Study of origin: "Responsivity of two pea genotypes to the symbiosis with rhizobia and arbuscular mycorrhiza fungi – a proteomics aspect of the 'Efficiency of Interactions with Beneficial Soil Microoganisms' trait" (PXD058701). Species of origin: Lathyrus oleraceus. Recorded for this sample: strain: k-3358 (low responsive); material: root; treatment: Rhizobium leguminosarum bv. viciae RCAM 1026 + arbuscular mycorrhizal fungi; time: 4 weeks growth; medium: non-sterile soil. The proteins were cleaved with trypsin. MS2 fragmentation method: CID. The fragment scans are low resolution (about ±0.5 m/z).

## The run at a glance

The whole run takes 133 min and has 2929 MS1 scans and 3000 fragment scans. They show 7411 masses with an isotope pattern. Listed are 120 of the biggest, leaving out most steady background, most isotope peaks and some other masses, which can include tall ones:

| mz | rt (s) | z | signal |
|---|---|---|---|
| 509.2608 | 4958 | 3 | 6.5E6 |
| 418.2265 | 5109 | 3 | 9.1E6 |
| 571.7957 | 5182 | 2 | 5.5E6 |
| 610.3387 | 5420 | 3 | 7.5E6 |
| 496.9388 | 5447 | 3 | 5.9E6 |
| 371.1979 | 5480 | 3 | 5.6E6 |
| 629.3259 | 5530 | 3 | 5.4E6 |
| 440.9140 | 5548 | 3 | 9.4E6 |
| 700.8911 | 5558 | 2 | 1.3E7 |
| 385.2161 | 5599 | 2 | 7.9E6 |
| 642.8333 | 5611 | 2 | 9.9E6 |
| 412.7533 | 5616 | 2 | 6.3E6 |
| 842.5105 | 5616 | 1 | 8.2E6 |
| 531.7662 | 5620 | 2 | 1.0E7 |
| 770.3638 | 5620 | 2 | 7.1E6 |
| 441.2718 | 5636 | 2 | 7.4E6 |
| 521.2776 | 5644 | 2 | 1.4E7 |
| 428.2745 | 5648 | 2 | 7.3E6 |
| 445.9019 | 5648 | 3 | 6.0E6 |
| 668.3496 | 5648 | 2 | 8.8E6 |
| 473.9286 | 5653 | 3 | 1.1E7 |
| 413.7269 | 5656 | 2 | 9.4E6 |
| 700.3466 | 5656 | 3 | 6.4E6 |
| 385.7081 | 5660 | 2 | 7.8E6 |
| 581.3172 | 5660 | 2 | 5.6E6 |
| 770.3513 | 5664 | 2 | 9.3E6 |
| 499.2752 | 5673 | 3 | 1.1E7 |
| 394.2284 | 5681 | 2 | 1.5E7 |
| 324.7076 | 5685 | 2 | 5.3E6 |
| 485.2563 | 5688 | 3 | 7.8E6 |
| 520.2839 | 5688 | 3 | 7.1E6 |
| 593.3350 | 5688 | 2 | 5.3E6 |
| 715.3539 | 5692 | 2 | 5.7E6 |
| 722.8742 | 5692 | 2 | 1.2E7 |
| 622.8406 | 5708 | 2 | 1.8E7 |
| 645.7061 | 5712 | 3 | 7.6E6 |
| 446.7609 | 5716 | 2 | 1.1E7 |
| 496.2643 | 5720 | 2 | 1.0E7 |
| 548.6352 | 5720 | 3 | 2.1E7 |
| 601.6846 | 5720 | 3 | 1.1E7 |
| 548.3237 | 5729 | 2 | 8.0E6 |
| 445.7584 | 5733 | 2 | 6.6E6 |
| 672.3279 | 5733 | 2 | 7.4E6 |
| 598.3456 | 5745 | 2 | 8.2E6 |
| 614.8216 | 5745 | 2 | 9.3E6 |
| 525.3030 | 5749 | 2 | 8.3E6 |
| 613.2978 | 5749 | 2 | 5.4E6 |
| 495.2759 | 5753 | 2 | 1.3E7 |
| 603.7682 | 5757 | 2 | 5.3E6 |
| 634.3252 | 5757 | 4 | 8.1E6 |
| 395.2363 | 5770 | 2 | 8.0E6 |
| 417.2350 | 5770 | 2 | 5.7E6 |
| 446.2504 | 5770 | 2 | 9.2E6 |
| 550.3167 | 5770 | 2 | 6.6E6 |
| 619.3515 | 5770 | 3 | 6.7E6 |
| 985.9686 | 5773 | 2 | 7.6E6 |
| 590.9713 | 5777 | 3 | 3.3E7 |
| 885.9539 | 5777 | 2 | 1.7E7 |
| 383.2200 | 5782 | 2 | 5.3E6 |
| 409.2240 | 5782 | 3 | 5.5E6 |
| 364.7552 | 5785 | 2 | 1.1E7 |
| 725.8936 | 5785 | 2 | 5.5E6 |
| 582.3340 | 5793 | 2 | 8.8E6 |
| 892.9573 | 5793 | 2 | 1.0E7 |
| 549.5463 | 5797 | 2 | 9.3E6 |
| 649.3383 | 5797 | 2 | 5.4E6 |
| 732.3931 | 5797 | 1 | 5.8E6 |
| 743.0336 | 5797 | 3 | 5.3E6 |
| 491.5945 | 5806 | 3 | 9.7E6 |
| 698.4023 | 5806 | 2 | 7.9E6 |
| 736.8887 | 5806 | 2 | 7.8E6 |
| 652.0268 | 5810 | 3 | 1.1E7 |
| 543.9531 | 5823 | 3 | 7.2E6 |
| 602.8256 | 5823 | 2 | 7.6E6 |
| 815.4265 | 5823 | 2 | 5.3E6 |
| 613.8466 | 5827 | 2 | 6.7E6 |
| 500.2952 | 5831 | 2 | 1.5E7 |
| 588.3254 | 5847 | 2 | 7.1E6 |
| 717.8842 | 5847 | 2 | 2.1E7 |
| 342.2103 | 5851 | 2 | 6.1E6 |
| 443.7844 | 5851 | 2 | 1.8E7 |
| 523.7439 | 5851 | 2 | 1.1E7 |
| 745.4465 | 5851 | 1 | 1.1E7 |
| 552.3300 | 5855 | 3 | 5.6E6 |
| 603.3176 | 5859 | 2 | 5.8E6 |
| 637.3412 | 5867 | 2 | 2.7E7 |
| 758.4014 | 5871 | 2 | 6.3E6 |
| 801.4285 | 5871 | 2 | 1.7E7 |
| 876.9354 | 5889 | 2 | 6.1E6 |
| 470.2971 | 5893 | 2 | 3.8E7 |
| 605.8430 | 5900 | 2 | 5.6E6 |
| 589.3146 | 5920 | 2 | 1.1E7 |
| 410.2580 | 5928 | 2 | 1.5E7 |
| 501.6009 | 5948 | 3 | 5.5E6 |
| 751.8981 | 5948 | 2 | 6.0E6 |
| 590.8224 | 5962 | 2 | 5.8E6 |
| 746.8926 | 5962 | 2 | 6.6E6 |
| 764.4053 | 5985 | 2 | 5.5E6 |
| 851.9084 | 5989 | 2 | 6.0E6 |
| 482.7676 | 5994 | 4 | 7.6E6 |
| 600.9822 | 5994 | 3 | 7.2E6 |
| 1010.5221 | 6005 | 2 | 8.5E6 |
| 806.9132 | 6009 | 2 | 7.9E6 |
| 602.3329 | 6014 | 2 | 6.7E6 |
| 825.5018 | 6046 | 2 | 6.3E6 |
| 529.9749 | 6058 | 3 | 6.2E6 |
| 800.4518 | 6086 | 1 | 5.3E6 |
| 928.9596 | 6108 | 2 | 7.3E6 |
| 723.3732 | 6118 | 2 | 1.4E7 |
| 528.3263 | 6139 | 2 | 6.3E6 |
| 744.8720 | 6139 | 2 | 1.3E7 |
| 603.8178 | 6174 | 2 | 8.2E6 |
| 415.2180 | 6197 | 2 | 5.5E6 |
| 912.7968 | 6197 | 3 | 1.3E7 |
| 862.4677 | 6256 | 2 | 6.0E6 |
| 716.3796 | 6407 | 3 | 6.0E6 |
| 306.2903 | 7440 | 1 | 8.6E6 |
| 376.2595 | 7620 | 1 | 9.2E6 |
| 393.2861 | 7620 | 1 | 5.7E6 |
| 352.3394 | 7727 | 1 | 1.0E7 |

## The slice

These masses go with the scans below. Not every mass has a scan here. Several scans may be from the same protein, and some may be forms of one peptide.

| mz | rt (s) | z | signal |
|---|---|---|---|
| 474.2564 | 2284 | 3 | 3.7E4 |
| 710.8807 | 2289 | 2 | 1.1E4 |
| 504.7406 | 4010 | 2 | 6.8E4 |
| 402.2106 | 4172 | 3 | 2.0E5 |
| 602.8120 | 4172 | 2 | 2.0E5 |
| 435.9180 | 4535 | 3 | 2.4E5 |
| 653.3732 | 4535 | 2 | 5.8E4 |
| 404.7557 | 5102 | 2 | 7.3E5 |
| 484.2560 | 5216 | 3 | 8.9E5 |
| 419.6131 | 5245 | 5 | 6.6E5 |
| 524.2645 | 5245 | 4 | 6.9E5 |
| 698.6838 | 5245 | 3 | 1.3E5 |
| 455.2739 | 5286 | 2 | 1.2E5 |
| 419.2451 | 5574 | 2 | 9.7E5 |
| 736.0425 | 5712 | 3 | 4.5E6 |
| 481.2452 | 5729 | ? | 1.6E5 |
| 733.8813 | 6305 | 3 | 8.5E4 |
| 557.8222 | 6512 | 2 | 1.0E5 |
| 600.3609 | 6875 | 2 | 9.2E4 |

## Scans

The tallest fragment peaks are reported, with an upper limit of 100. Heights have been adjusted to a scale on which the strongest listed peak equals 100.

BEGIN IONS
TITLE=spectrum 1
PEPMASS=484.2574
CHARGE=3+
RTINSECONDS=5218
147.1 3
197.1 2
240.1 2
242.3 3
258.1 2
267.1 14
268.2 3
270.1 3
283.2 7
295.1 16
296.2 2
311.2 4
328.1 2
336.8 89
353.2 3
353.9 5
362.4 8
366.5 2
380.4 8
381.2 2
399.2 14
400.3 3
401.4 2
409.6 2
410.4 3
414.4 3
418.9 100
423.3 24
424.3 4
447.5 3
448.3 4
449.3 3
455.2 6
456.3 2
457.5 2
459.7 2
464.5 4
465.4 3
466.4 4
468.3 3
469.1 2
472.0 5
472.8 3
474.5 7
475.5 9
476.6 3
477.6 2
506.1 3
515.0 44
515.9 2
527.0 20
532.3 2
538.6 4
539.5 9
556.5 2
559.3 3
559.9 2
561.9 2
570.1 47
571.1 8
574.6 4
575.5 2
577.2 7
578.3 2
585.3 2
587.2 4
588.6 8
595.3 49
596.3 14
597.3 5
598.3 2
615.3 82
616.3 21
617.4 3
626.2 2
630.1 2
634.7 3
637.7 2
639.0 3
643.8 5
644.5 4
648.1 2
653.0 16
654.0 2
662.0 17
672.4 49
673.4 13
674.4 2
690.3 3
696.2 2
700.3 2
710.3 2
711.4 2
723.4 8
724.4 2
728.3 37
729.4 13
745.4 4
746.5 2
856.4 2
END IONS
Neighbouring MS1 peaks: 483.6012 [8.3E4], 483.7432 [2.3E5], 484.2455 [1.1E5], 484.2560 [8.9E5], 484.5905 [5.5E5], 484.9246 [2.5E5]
Annotated peaks: y7++ (418.9) | b5 (615.3) | y5 (595.3) | b9++ (515.0) | b6 (728.3) | y3 (423.3) | b5 M+1 (616.3) | y9++ (527.0) | b11++ (653.0) | b3 (399.2) | y5 M+1 (596.3) | b6 M+1 (729.4) | y6 (723.4) | b10++ (588.6) | y3 M+1 (424.3) | b3 M+1 (400.3) | y1 (147.1) | y6 M+1 (724.4)
Match: RLESELKGDFEK
Certainty: 99%
Protein: Annexin (KIW84_044884, A0A9D4XMD3)

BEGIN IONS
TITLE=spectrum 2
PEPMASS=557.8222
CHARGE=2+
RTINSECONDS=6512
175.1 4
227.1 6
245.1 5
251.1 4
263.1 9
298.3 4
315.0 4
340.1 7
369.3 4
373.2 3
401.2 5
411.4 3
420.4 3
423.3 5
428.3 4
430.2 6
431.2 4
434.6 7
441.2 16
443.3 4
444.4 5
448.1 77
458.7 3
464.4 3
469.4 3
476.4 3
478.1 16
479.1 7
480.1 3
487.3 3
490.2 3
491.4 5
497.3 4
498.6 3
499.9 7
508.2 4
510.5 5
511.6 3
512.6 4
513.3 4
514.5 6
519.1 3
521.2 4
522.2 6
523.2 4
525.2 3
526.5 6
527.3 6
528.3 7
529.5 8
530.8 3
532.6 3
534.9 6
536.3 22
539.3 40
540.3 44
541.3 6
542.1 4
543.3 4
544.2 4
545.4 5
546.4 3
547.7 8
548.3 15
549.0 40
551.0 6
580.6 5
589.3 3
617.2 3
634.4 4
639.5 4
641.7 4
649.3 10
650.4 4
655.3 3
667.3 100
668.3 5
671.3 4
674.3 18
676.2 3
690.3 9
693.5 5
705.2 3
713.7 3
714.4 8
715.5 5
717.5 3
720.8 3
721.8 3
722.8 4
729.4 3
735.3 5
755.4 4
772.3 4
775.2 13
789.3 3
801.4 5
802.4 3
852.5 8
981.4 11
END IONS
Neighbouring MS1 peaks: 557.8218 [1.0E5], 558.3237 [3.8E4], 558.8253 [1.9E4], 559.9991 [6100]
Annotated peaks: b6 (667.3) | y4 (448.1) | p-H2O++ (549.0) | b5-H2O (536.3) | y6 (674.3) | b4 (441.2) | y7 (775.2) | b9 (981.4) | b6-H2O (649.3) | y2 (263.1) | b8 (852.5) | b3 (340.1) | b2 (227.1) | b6 M+1 (668.3) | b6-H2O M+1 (650.4)
Match: LLLTLLGQED
Certainty: 99%
Protein: Annexin (KIW84_044884, A0A9D4XMD3)

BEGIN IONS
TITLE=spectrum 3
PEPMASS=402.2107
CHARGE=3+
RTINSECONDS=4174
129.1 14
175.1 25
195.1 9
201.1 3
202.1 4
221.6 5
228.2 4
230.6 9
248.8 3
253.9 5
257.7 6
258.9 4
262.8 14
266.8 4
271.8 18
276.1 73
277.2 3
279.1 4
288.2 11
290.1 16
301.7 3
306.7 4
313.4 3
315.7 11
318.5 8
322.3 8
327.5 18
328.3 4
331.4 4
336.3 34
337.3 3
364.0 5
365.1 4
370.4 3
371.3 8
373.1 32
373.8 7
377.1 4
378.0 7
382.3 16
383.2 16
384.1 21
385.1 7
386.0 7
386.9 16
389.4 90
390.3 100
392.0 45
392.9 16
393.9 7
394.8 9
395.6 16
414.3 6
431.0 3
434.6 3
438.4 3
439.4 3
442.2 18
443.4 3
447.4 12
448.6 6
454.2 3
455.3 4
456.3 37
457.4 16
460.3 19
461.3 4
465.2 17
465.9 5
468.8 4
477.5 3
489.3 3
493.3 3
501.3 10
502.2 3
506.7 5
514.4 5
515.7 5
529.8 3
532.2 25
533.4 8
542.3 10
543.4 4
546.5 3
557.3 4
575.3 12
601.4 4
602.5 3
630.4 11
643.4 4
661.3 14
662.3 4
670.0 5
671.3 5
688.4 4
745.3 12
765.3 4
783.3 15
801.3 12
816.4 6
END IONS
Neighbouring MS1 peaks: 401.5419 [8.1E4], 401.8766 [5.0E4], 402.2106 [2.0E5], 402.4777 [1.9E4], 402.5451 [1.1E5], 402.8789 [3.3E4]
Annotated peaks: y3 (389.4) | y2 (276.1) | b9-H2O++ (456.3) | b7++ (373.1) | y1 (175.1) | y4 (460.3) | y4-H2O (442.2) | b9++ (465.2) | y5 (575.3) | b7 (745.3) | y5++ (288.2) | b6 (630.4) | b6++ (315.7) | b5 (501.3) | y3++ (195.1) | b8 (816.4) | b2 (228.2) | y4 M+1 (461.3) | b5 M+1 (502.2)
Match: KVGTDEDALTR
Certainty: 99%
Protein: Annexin (KIW84_044884, A0A9D4XMD3)

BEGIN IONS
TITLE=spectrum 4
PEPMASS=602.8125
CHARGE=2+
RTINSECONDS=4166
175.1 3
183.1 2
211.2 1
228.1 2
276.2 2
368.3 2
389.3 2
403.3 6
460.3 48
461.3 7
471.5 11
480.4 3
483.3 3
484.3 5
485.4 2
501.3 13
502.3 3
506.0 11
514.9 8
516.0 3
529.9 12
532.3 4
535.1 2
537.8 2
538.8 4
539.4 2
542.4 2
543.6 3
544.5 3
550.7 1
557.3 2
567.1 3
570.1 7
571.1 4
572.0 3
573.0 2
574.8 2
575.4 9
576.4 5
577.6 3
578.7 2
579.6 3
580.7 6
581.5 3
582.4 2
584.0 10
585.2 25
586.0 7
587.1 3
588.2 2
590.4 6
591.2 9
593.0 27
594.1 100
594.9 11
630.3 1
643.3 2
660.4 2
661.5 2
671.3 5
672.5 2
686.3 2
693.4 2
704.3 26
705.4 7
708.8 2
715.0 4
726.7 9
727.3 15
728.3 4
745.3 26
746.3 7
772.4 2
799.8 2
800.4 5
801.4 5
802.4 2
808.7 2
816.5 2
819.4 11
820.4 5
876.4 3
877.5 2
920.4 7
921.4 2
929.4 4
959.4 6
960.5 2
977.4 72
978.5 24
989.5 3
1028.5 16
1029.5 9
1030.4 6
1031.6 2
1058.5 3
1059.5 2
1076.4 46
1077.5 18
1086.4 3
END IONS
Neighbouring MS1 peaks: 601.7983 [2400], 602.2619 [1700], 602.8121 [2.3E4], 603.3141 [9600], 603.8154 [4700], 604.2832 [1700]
The same neutral mass as scan 3, at another charge and at about the same time. The peaks in common include that scan's b2, b5, b6, b7, y1, y2, y4 and y5.
Annotated peaks: p-H2O++ (594.1) | y9 (977.4) | y4 (460.3) | y10 (1076.4) | y6 (704.3) | b7 (745.3) | y9 M+1 (978.5) | y10 M+1 (1077.5) | b7-H2O (727.3) | b5 (501.3) | y10-H2O++ (529.9) | y7 (819.4) | y5 (575.4) | y6 M+1 (705.4) | y4 M+1 (461.3) | y8 (920.4) | b7 M+1 (746.3) | y9-H2O (959.4) | b5-NH3 (484.3) | y7-H2O (801.4) | y7 M+1 (820.4) | y10++ (538.8) | b9 (929.4) | b5-H2O (483.3) | y1 (175.1) | y10-H2O (1058.5) | b5 M+1 (502.3) | b2 (228.1) | y5-H2O (557.3) | y2 (276.2) | b4-H2O (368.3) | b5-NH3 M+1 (485.4) | y8 M+1 (921.4) | b6 (630.3)
Match: KVGTDEDALTR
Certainty: 99%
Protein: Annexin (KIW84_044884, A0A9D4XMD3)

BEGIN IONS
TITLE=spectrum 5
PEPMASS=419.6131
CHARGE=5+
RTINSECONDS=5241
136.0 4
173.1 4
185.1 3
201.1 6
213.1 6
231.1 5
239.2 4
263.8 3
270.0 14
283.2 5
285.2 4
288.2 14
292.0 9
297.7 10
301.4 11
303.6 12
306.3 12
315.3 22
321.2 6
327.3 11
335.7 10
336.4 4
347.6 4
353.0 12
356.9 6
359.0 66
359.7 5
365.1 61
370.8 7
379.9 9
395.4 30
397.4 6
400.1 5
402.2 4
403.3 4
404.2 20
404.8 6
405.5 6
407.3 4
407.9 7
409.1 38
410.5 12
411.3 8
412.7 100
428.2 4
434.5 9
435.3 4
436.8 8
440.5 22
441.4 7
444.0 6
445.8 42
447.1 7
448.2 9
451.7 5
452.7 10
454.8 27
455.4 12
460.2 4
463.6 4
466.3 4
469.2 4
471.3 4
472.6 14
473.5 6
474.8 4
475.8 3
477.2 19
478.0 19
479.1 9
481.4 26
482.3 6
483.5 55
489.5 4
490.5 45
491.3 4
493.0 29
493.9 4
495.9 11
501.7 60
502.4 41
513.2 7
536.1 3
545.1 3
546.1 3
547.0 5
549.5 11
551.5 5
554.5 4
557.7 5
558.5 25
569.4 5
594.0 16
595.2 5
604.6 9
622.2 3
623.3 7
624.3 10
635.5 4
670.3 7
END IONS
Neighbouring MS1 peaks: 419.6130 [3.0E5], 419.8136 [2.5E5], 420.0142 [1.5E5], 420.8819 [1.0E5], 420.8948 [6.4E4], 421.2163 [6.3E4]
Annotated peaks: y10+++ (365.1) | b8++ (501.7) | y9++ (490.5) | b9++ (558.5) | b5++ (315.3) | b10++ (594.0) | y2 (288.2) | b2 (292.0) | b6++ (379.9) | y11++ (604.6) | y6 (670.3) | y5 (569.4)
Match: YKHSLEEDLATHTSGHLR
Certainty: 99%
Protein: Annexin (KIW84_044884, A0A9D4XMD3)

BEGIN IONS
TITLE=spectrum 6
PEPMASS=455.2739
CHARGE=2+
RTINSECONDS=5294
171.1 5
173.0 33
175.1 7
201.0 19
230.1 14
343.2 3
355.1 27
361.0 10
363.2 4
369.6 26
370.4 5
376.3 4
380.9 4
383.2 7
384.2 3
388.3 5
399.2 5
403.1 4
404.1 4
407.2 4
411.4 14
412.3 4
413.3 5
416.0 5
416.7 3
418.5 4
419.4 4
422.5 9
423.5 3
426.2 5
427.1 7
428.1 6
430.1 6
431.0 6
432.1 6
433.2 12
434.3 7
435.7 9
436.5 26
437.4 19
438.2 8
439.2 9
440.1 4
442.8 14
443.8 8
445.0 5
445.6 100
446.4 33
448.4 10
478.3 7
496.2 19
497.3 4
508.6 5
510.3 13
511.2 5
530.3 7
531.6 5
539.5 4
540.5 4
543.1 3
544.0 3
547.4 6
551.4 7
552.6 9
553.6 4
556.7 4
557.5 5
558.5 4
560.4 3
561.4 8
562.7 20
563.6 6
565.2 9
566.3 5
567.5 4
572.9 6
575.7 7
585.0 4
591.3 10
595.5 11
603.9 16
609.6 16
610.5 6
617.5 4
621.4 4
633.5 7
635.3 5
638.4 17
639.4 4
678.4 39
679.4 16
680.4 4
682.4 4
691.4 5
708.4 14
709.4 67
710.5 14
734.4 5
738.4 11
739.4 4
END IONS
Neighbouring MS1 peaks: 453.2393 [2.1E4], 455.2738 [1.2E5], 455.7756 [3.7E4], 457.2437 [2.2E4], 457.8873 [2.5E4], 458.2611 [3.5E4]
Annotated peaks: y6 (709.4) | a2 (173.0) | b2 (201.0) | y5 (638.4) | y6 M+1 (710.5) | y4 (551.4) | b6 (635.3) | y6-H2O (691.4) | y3 (388.3) | y5 M+1 (639.4)
Match: SLASYIKK
Certainty: 90%
Protein: Aminopeptidase (KIW84_051242, A0A9D4WJM1)

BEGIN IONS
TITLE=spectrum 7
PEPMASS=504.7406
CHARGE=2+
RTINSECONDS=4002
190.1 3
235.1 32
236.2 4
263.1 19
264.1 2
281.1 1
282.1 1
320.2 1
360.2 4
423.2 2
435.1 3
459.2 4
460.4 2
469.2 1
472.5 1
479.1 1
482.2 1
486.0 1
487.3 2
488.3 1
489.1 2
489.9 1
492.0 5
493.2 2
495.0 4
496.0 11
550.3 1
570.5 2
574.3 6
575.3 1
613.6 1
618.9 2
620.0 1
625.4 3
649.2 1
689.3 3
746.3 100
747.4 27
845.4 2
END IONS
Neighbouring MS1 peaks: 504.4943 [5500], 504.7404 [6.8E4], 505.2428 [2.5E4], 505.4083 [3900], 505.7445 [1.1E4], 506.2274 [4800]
Annotated peaks: y7 (746.3) | a2 (235.1) | y7 M+1 (747.4) | b2 (263.1) | p-H2O++ (496.0) | y5 (574.3) | y3 (360.2) | y4 (459.2) | y6 (689.3) | b4 (435.1) | y5 M+1 (575.3)
Match: YVGDDVNAR
Certainty: 99%
Protein: Annexin (KIW84_044884, A0A9D4XMD3)

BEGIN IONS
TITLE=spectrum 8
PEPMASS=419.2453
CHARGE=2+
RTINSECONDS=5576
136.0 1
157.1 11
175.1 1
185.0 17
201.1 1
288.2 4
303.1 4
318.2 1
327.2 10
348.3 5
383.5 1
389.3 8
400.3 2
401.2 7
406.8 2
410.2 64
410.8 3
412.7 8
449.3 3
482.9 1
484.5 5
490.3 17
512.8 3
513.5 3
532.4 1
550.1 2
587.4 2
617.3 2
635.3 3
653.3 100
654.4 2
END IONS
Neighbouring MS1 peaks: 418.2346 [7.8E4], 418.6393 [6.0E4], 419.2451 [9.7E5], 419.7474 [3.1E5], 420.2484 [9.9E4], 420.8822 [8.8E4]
Annotated peaks: y5 (653.3) | p-H2O++ (410.2) | y4 (490.3) | b2 (185.0) | a2 or y1-H2O (157.1) | y5++ (327.2) | y3 (389.3) | b3 (348.3) | y2 (288.2) | y5-H2O (635.3) | b4 (449.3) | y5 M+1 (654.4) | y1 (175.1) | Y immonium (136.0)
Match: ALYTTIR
Certainty: 99%
Protein: Annexin (KIW84_044884, A0A9D4XMD3)

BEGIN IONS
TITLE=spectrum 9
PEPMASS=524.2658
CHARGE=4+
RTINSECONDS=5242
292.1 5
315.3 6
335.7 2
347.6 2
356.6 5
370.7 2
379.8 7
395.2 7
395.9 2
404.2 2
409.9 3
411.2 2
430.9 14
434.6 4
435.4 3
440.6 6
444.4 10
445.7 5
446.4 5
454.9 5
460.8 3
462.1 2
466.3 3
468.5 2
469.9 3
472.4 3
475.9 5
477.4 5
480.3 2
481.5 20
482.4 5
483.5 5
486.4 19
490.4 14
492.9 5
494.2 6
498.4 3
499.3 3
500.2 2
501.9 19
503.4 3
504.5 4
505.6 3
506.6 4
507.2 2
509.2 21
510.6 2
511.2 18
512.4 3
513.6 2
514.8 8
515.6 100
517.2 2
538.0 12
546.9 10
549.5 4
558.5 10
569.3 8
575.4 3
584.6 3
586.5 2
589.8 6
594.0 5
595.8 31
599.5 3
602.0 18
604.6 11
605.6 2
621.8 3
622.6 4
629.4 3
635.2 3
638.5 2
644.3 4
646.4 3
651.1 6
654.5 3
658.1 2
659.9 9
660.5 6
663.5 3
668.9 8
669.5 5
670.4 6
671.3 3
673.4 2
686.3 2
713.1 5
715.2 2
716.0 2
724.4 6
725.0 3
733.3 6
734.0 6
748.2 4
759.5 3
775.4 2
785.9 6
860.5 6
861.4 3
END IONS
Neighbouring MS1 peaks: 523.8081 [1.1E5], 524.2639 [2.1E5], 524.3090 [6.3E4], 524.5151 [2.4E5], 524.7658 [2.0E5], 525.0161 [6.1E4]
The same neutral mass as scan 5, at another charge and at about the same time. Shared peaks include scan 5's b2, b8++, b9++, y5, y6, y9++ and y11++.
Annotated peaks: y9-H2O++ (481.5) | b8++ (501.9) | y16+++ (602.0) | y9++ (490.4) | y10-H2O++ (538.0) | y11++ (604.6) | b9++ (558.5) | b7++ (444.4) | y10++ (546.9) | y12-H2O++ (659.9) | y5 (569.3) | y6 (670.4) | b2 (292.1) | y6 M+1 (671.3) | b5 (629.4)
Match: YKHSLEEDLATHTSGHLR
Certainty: 99%
Protein: Annexin (KIW84_044884, A0A9D4XMD3)

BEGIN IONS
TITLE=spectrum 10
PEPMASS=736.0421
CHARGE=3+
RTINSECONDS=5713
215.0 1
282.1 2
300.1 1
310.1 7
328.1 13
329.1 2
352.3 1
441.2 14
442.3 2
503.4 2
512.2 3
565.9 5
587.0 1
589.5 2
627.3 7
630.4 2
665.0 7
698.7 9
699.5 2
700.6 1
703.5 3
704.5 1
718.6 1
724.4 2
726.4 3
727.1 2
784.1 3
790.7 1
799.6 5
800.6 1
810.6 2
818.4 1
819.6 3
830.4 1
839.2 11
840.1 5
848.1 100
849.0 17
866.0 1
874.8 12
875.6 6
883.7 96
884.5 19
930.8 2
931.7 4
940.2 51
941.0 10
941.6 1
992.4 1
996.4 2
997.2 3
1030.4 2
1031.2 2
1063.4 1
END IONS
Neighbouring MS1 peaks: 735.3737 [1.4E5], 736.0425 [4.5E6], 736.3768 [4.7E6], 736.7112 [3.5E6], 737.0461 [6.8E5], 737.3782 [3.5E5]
Annotated peaks: y15++ (848.1) | y16++ (883.7) | y17++ (940.2) | b4 (441.2) | b3 (328.1) | y16-H2O++ or y16-NH3++ (874.8) | y15-H2O++ or y15-NH3++ (839.2) | y12++ or y19+++ (698.7) | b3-H2O (310.1) | y14++ (799.6) | b5 (512.2) | y6 (703.5) | y16+++ (589.5) | b4 M+1 (442.3) | y17-H2O++ (930.8) | y6 M+1 (704.5)
Match: (ac)-ATLIAPSNHSPQEDAESLRK
Certainty: 99%
Protein: Annexin (KIW84_044884, A0A9D4XMD3)

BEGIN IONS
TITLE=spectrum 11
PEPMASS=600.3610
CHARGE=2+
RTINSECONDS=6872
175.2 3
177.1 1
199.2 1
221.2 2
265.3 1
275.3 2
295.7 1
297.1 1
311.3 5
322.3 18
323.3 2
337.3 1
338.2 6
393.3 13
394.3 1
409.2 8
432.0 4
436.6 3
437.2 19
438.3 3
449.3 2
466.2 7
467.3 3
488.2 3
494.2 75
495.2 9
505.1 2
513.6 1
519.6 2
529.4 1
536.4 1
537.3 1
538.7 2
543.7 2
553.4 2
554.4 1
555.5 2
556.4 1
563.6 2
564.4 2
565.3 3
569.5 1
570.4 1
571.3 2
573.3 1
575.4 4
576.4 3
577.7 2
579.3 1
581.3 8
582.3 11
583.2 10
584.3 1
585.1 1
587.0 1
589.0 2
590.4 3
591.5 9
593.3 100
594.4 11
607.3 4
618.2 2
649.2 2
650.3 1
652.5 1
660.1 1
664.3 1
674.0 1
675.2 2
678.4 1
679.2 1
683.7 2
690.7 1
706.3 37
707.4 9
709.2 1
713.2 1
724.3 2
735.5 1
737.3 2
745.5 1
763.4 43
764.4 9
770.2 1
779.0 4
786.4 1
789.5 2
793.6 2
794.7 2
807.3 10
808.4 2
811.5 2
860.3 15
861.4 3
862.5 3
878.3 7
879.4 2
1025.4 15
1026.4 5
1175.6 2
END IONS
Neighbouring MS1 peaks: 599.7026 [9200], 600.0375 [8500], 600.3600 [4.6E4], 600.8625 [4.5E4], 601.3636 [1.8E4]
Annotated peaks: y5 (593.3) | y4 or b5 (494.2) | y7 (763.4) | y6 (706.3) | b4 (437.2) | y2 (322.3) | b10 (1025.4) | b9-H2O (860.3) | y3 (393.3) | y5 M+1 (594.4) | b8 (807.3) | y7 M+1 (764.4) | y6 M+1 (707.4) | p-H2O++ (591.5) | a4 (409.2) | a5 (466.2) | b3 (338.2) | b10 M+1 (1026.4) | y5-H2O (575.4) | b6 (607.3) | y8++ (432.0) | y9++ (488.2) | b4 M+1 (438.3) | b6-NH3 (590.4) | y1 (175.2) | b8 M+1 (808.4) | y3 M+1 (394.3)
Match: (pyro)-QLLVGLVTAFR
Certainty: 99%
Protein: Annexin (KIW84_044884, A0A9D4XMD3)

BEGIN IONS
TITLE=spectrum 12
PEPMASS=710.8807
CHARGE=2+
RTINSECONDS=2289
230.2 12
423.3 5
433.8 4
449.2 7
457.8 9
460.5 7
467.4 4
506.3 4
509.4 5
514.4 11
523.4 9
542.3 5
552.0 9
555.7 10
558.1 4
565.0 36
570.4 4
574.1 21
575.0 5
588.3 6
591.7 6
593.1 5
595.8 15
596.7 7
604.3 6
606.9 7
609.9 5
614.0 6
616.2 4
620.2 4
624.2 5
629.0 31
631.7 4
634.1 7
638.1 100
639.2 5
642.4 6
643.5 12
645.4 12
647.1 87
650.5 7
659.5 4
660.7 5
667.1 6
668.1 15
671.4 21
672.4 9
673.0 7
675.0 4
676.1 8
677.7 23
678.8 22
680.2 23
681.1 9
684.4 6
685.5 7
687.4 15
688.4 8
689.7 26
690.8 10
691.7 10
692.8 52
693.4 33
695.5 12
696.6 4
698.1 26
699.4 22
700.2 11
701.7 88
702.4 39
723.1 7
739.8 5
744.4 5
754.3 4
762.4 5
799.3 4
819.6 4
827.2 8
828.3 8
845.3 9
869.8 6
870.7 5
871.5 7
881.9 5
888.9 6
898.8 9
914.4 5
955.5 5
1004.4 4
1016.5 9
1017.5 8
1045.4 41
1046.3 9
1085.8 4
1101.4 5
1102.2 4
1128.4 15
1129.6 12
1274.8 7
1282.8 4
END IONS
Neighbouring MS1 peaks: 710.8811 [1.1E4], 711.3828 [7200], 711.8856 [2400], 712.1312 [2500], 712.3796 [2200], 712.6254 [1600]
Annotated peaks: b11++ (638.1) | p-H2O++ (701.7) | b9 (1045.4) | y6 (677.7) | b10++ (574.1) | b5 (687.4) | b7 (845.3) | b9++ (523.4) | b9 M+1 (1046.3) | b5 M+1 (688.4) | b11 (1274.8) | b3 (449.2) | y8 (871.5) | b6 (744.4)
Match: YRETHGTSITKK
Certainty: 99%
Protein: Annexin (KIW84_044884, A0A9D4XMD3)

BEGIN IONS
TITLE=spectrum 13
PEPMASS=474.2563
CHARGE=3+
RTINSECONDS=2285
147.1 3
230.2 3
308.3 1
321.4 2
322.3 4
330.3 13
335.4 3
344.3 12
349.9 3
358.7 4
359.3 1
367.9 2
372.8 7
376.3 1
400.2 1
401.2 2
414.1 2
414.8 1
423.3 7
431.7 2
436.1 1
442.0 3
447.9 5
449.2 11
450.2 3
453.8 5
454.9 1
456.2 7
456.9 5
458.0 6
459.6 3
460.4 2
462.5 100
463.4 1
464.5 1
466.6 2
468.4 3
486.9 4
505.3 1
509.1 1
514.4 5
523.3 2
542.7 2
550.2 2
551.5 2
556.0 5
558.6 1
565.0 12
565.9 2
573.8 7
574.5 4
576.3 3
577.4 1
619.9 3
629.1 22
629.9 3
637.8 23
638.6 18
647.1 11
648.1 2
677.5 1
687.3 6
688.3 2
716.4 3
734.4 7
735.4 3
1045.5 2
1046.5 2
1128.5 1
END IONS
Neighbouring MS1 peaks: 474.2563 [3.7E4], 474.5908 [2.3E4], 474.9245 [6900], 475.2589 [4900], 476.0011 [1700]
The same neutral mass as scan 12, at another charge and at about the same time. The peaks in common include that scan's b3, b5, b9, b9++, b10++ and b11++.
Annotated peaks: b11++ (637.8) | b11-H2O++ or y11++ (629.1) | y6-H2O++ (330.3) | b10-H2O++ (565.0) | b5++ (344.3) | b3 (449.2) | y7 (734.4) | b10++ (573.8) | b7++ (423.3) | b6++ (372.8) | b5 (687.3) | y9++ (486.9) | y5 (576.3) | b3 M+1 (450.2) | y7 M+1 (735.4) | y1 (147.1) | p-H2O+++ (468.4) | b9 (1045.5) | b9++ (523.3) | b9 M+1 (1046.5) | b5 M+1 (688.3) | y5 M+1 (577.4)
Match: YRETHGTSITKK
Certainty: 99%
Protein: Annexin (KIW84_044884, A0A9D4XMD3)

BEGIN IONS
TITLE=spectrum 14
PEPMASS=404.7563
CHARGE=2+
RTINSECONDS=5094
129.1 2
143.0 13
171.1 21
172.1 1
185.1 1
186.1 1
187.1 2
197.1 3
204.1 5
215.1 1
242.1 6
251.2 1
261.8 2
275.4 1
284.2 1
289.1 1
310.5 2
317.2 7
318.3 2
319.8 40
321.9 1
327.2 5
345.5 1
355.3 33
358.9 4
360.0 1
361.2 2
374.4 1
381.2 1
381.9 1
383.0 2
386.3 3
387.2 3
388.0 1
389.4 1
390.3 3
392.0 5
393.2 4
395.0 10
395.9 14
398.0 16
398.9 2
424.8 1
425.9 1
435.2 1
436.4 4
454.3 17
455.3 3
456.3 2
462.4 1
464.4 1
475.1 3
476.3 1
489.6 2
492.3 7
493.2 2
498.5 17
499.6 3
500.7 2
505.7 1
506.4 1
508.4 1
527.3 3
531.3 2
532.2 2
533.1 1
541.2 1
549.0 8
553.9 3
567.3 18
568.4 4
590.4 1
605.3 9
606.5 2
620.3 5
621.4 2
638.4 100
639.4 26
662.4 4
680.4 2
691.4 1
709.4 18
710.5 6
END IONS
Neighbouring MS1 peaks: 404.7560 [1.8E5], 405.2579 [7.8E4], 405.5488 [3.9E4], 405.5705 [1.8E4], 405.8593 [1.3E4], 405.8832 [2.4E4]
Annotated peaks: b3 (355.3) | y5 (567.3) | y4 (454.3) | p-H2O++ (395.9) | y3 (317.2) | b4 (492.3) | b2 (242.1) | a3 (327.2) | y5 M+1 (568.4) | b6 (662.4) | y4 M+1 (455.3) | y1-H2O (129.1) | y6 (680.4) | b4 M+1 (493.2)
Match: QILHGLK
Certainty: 99%
Protein: mitogen-activated protein kinase kinase kinase (KIW84_053930, A0A9D5AGV6)

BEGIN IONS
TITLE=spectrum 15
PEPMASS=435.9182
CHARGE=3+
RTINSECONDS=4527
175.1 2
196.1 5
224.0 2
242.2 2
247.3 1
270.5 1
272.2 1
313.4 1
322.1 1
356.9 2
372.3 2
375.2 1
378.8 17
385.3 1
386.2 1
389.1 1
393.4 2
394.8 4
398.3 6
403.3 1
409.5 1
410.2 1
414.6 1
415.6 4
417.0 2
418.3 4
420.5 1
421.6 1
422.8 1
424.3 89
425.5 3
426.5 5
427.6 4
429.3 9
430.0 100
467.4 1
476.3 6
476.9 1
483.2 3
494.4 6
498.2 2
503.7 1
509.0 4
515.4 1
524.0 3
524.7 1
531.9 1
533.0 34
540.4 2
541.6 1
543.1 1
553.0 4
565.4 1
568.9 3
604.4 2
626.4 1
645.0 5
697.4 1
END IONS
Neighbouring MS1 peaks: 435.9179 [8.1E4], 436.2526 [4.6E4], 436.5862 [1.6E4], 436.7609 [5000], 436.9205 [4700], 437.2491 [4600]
Annotated peaks: p-H2O+++ (430.0) | y10++ (533.0) | b4-NH3 (494.4) | y8++ (398.3) | y9++ (476.3) | y4 (483.2) | y5 (540.4) | y5 M+1 (541.6)
Match: QIIRPGTGPNPR
Certainty: 99%
Protein: peptidylprolyl isomerase (KIW84_015691, A0A9D5BRB5)

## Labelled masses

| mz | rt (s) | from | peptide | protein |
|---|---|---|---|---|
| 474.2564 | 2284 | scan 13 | YRETHGTSITKK | Annexin (A0A9D4XMD3) |
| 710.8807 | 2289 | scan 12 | YRETHGTSITKK | Annexin (A0A9D4XMD3) |
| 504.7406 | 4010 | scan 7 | YVGDDVNAR | Annexin (A0A9D4XMD3) |
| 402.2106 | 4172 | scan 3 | KVGTDEDALTR | Annexin (A0A9D4XMD3) |
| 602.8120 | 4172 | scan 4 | KVGTDEDALTR | Annexin (A0A9D4XMD3) |
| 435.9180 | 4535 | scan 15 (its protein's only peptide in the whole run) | QIIRPGTGPNPR | peptidylprolyl isomerase (A0A9D5BRB5) (rests on one peptide) |
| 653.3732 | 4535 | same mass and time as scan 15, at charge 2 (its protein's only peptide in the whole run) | QIIRPGTGPNPR | peptidylprolyl isomerase (A0A9D5BRB5) (rests on one peptide) |
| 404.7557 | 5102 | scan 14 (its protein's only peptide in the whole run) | QILHGLK | mitogen-activated protein kinase kinase kinase (A0A9D5AGV6) (rests on one peptide) |
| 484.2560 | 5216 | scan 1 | RLESELKGDFEK | Annexin (A0A9D4XMD3) |
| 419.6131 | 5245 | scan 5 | YKHSLEEDLATHTSGHLR | Annexin (A0A9D4XMD3) |
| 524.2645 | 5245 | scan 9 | YKHSLEEDLATHTSGHLR | Annexin (A0A9D4XMD3) |
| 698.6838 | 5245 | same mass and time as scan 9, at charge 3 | YKHSLEEDLATHTSGHLR | Annexin (A0A9D4XMD3) |
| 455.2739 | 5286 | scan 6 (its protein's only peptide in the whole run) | SLASYIKK | Aminopeptidase (A0A9D4WJM1) (rests on one peptide) |
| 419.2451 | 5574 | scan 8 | ALYTTIR | Annexin (A0A9D4XMD3) |
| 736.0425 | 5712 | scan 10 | (ac)-ATLIAPSNHSPQEDAESLRK | Annexin (A0A9D4XMD3) |
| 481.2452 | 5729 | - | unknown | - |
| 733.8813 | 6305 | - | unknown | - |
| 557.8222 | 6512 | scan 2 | LLLTLLGQED | Annexin (A0A9D4XMD3) |
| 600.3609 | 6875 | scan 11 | (pyro)-QLLVGLVTAFR | Annexin (A0A9D4XMD3) |

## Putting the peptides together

- Scans 1, 2, 3, 4, 5, 7, 8, 9, 10, 11, 12 and 13: 9 peptides of Annexin (KIW84_044884, A0A9D4XMD3). These scans cover residues 2-21, 63-74, 127-164, 206-217, 229-235, 254-264 and 304-313 of its 313 residues.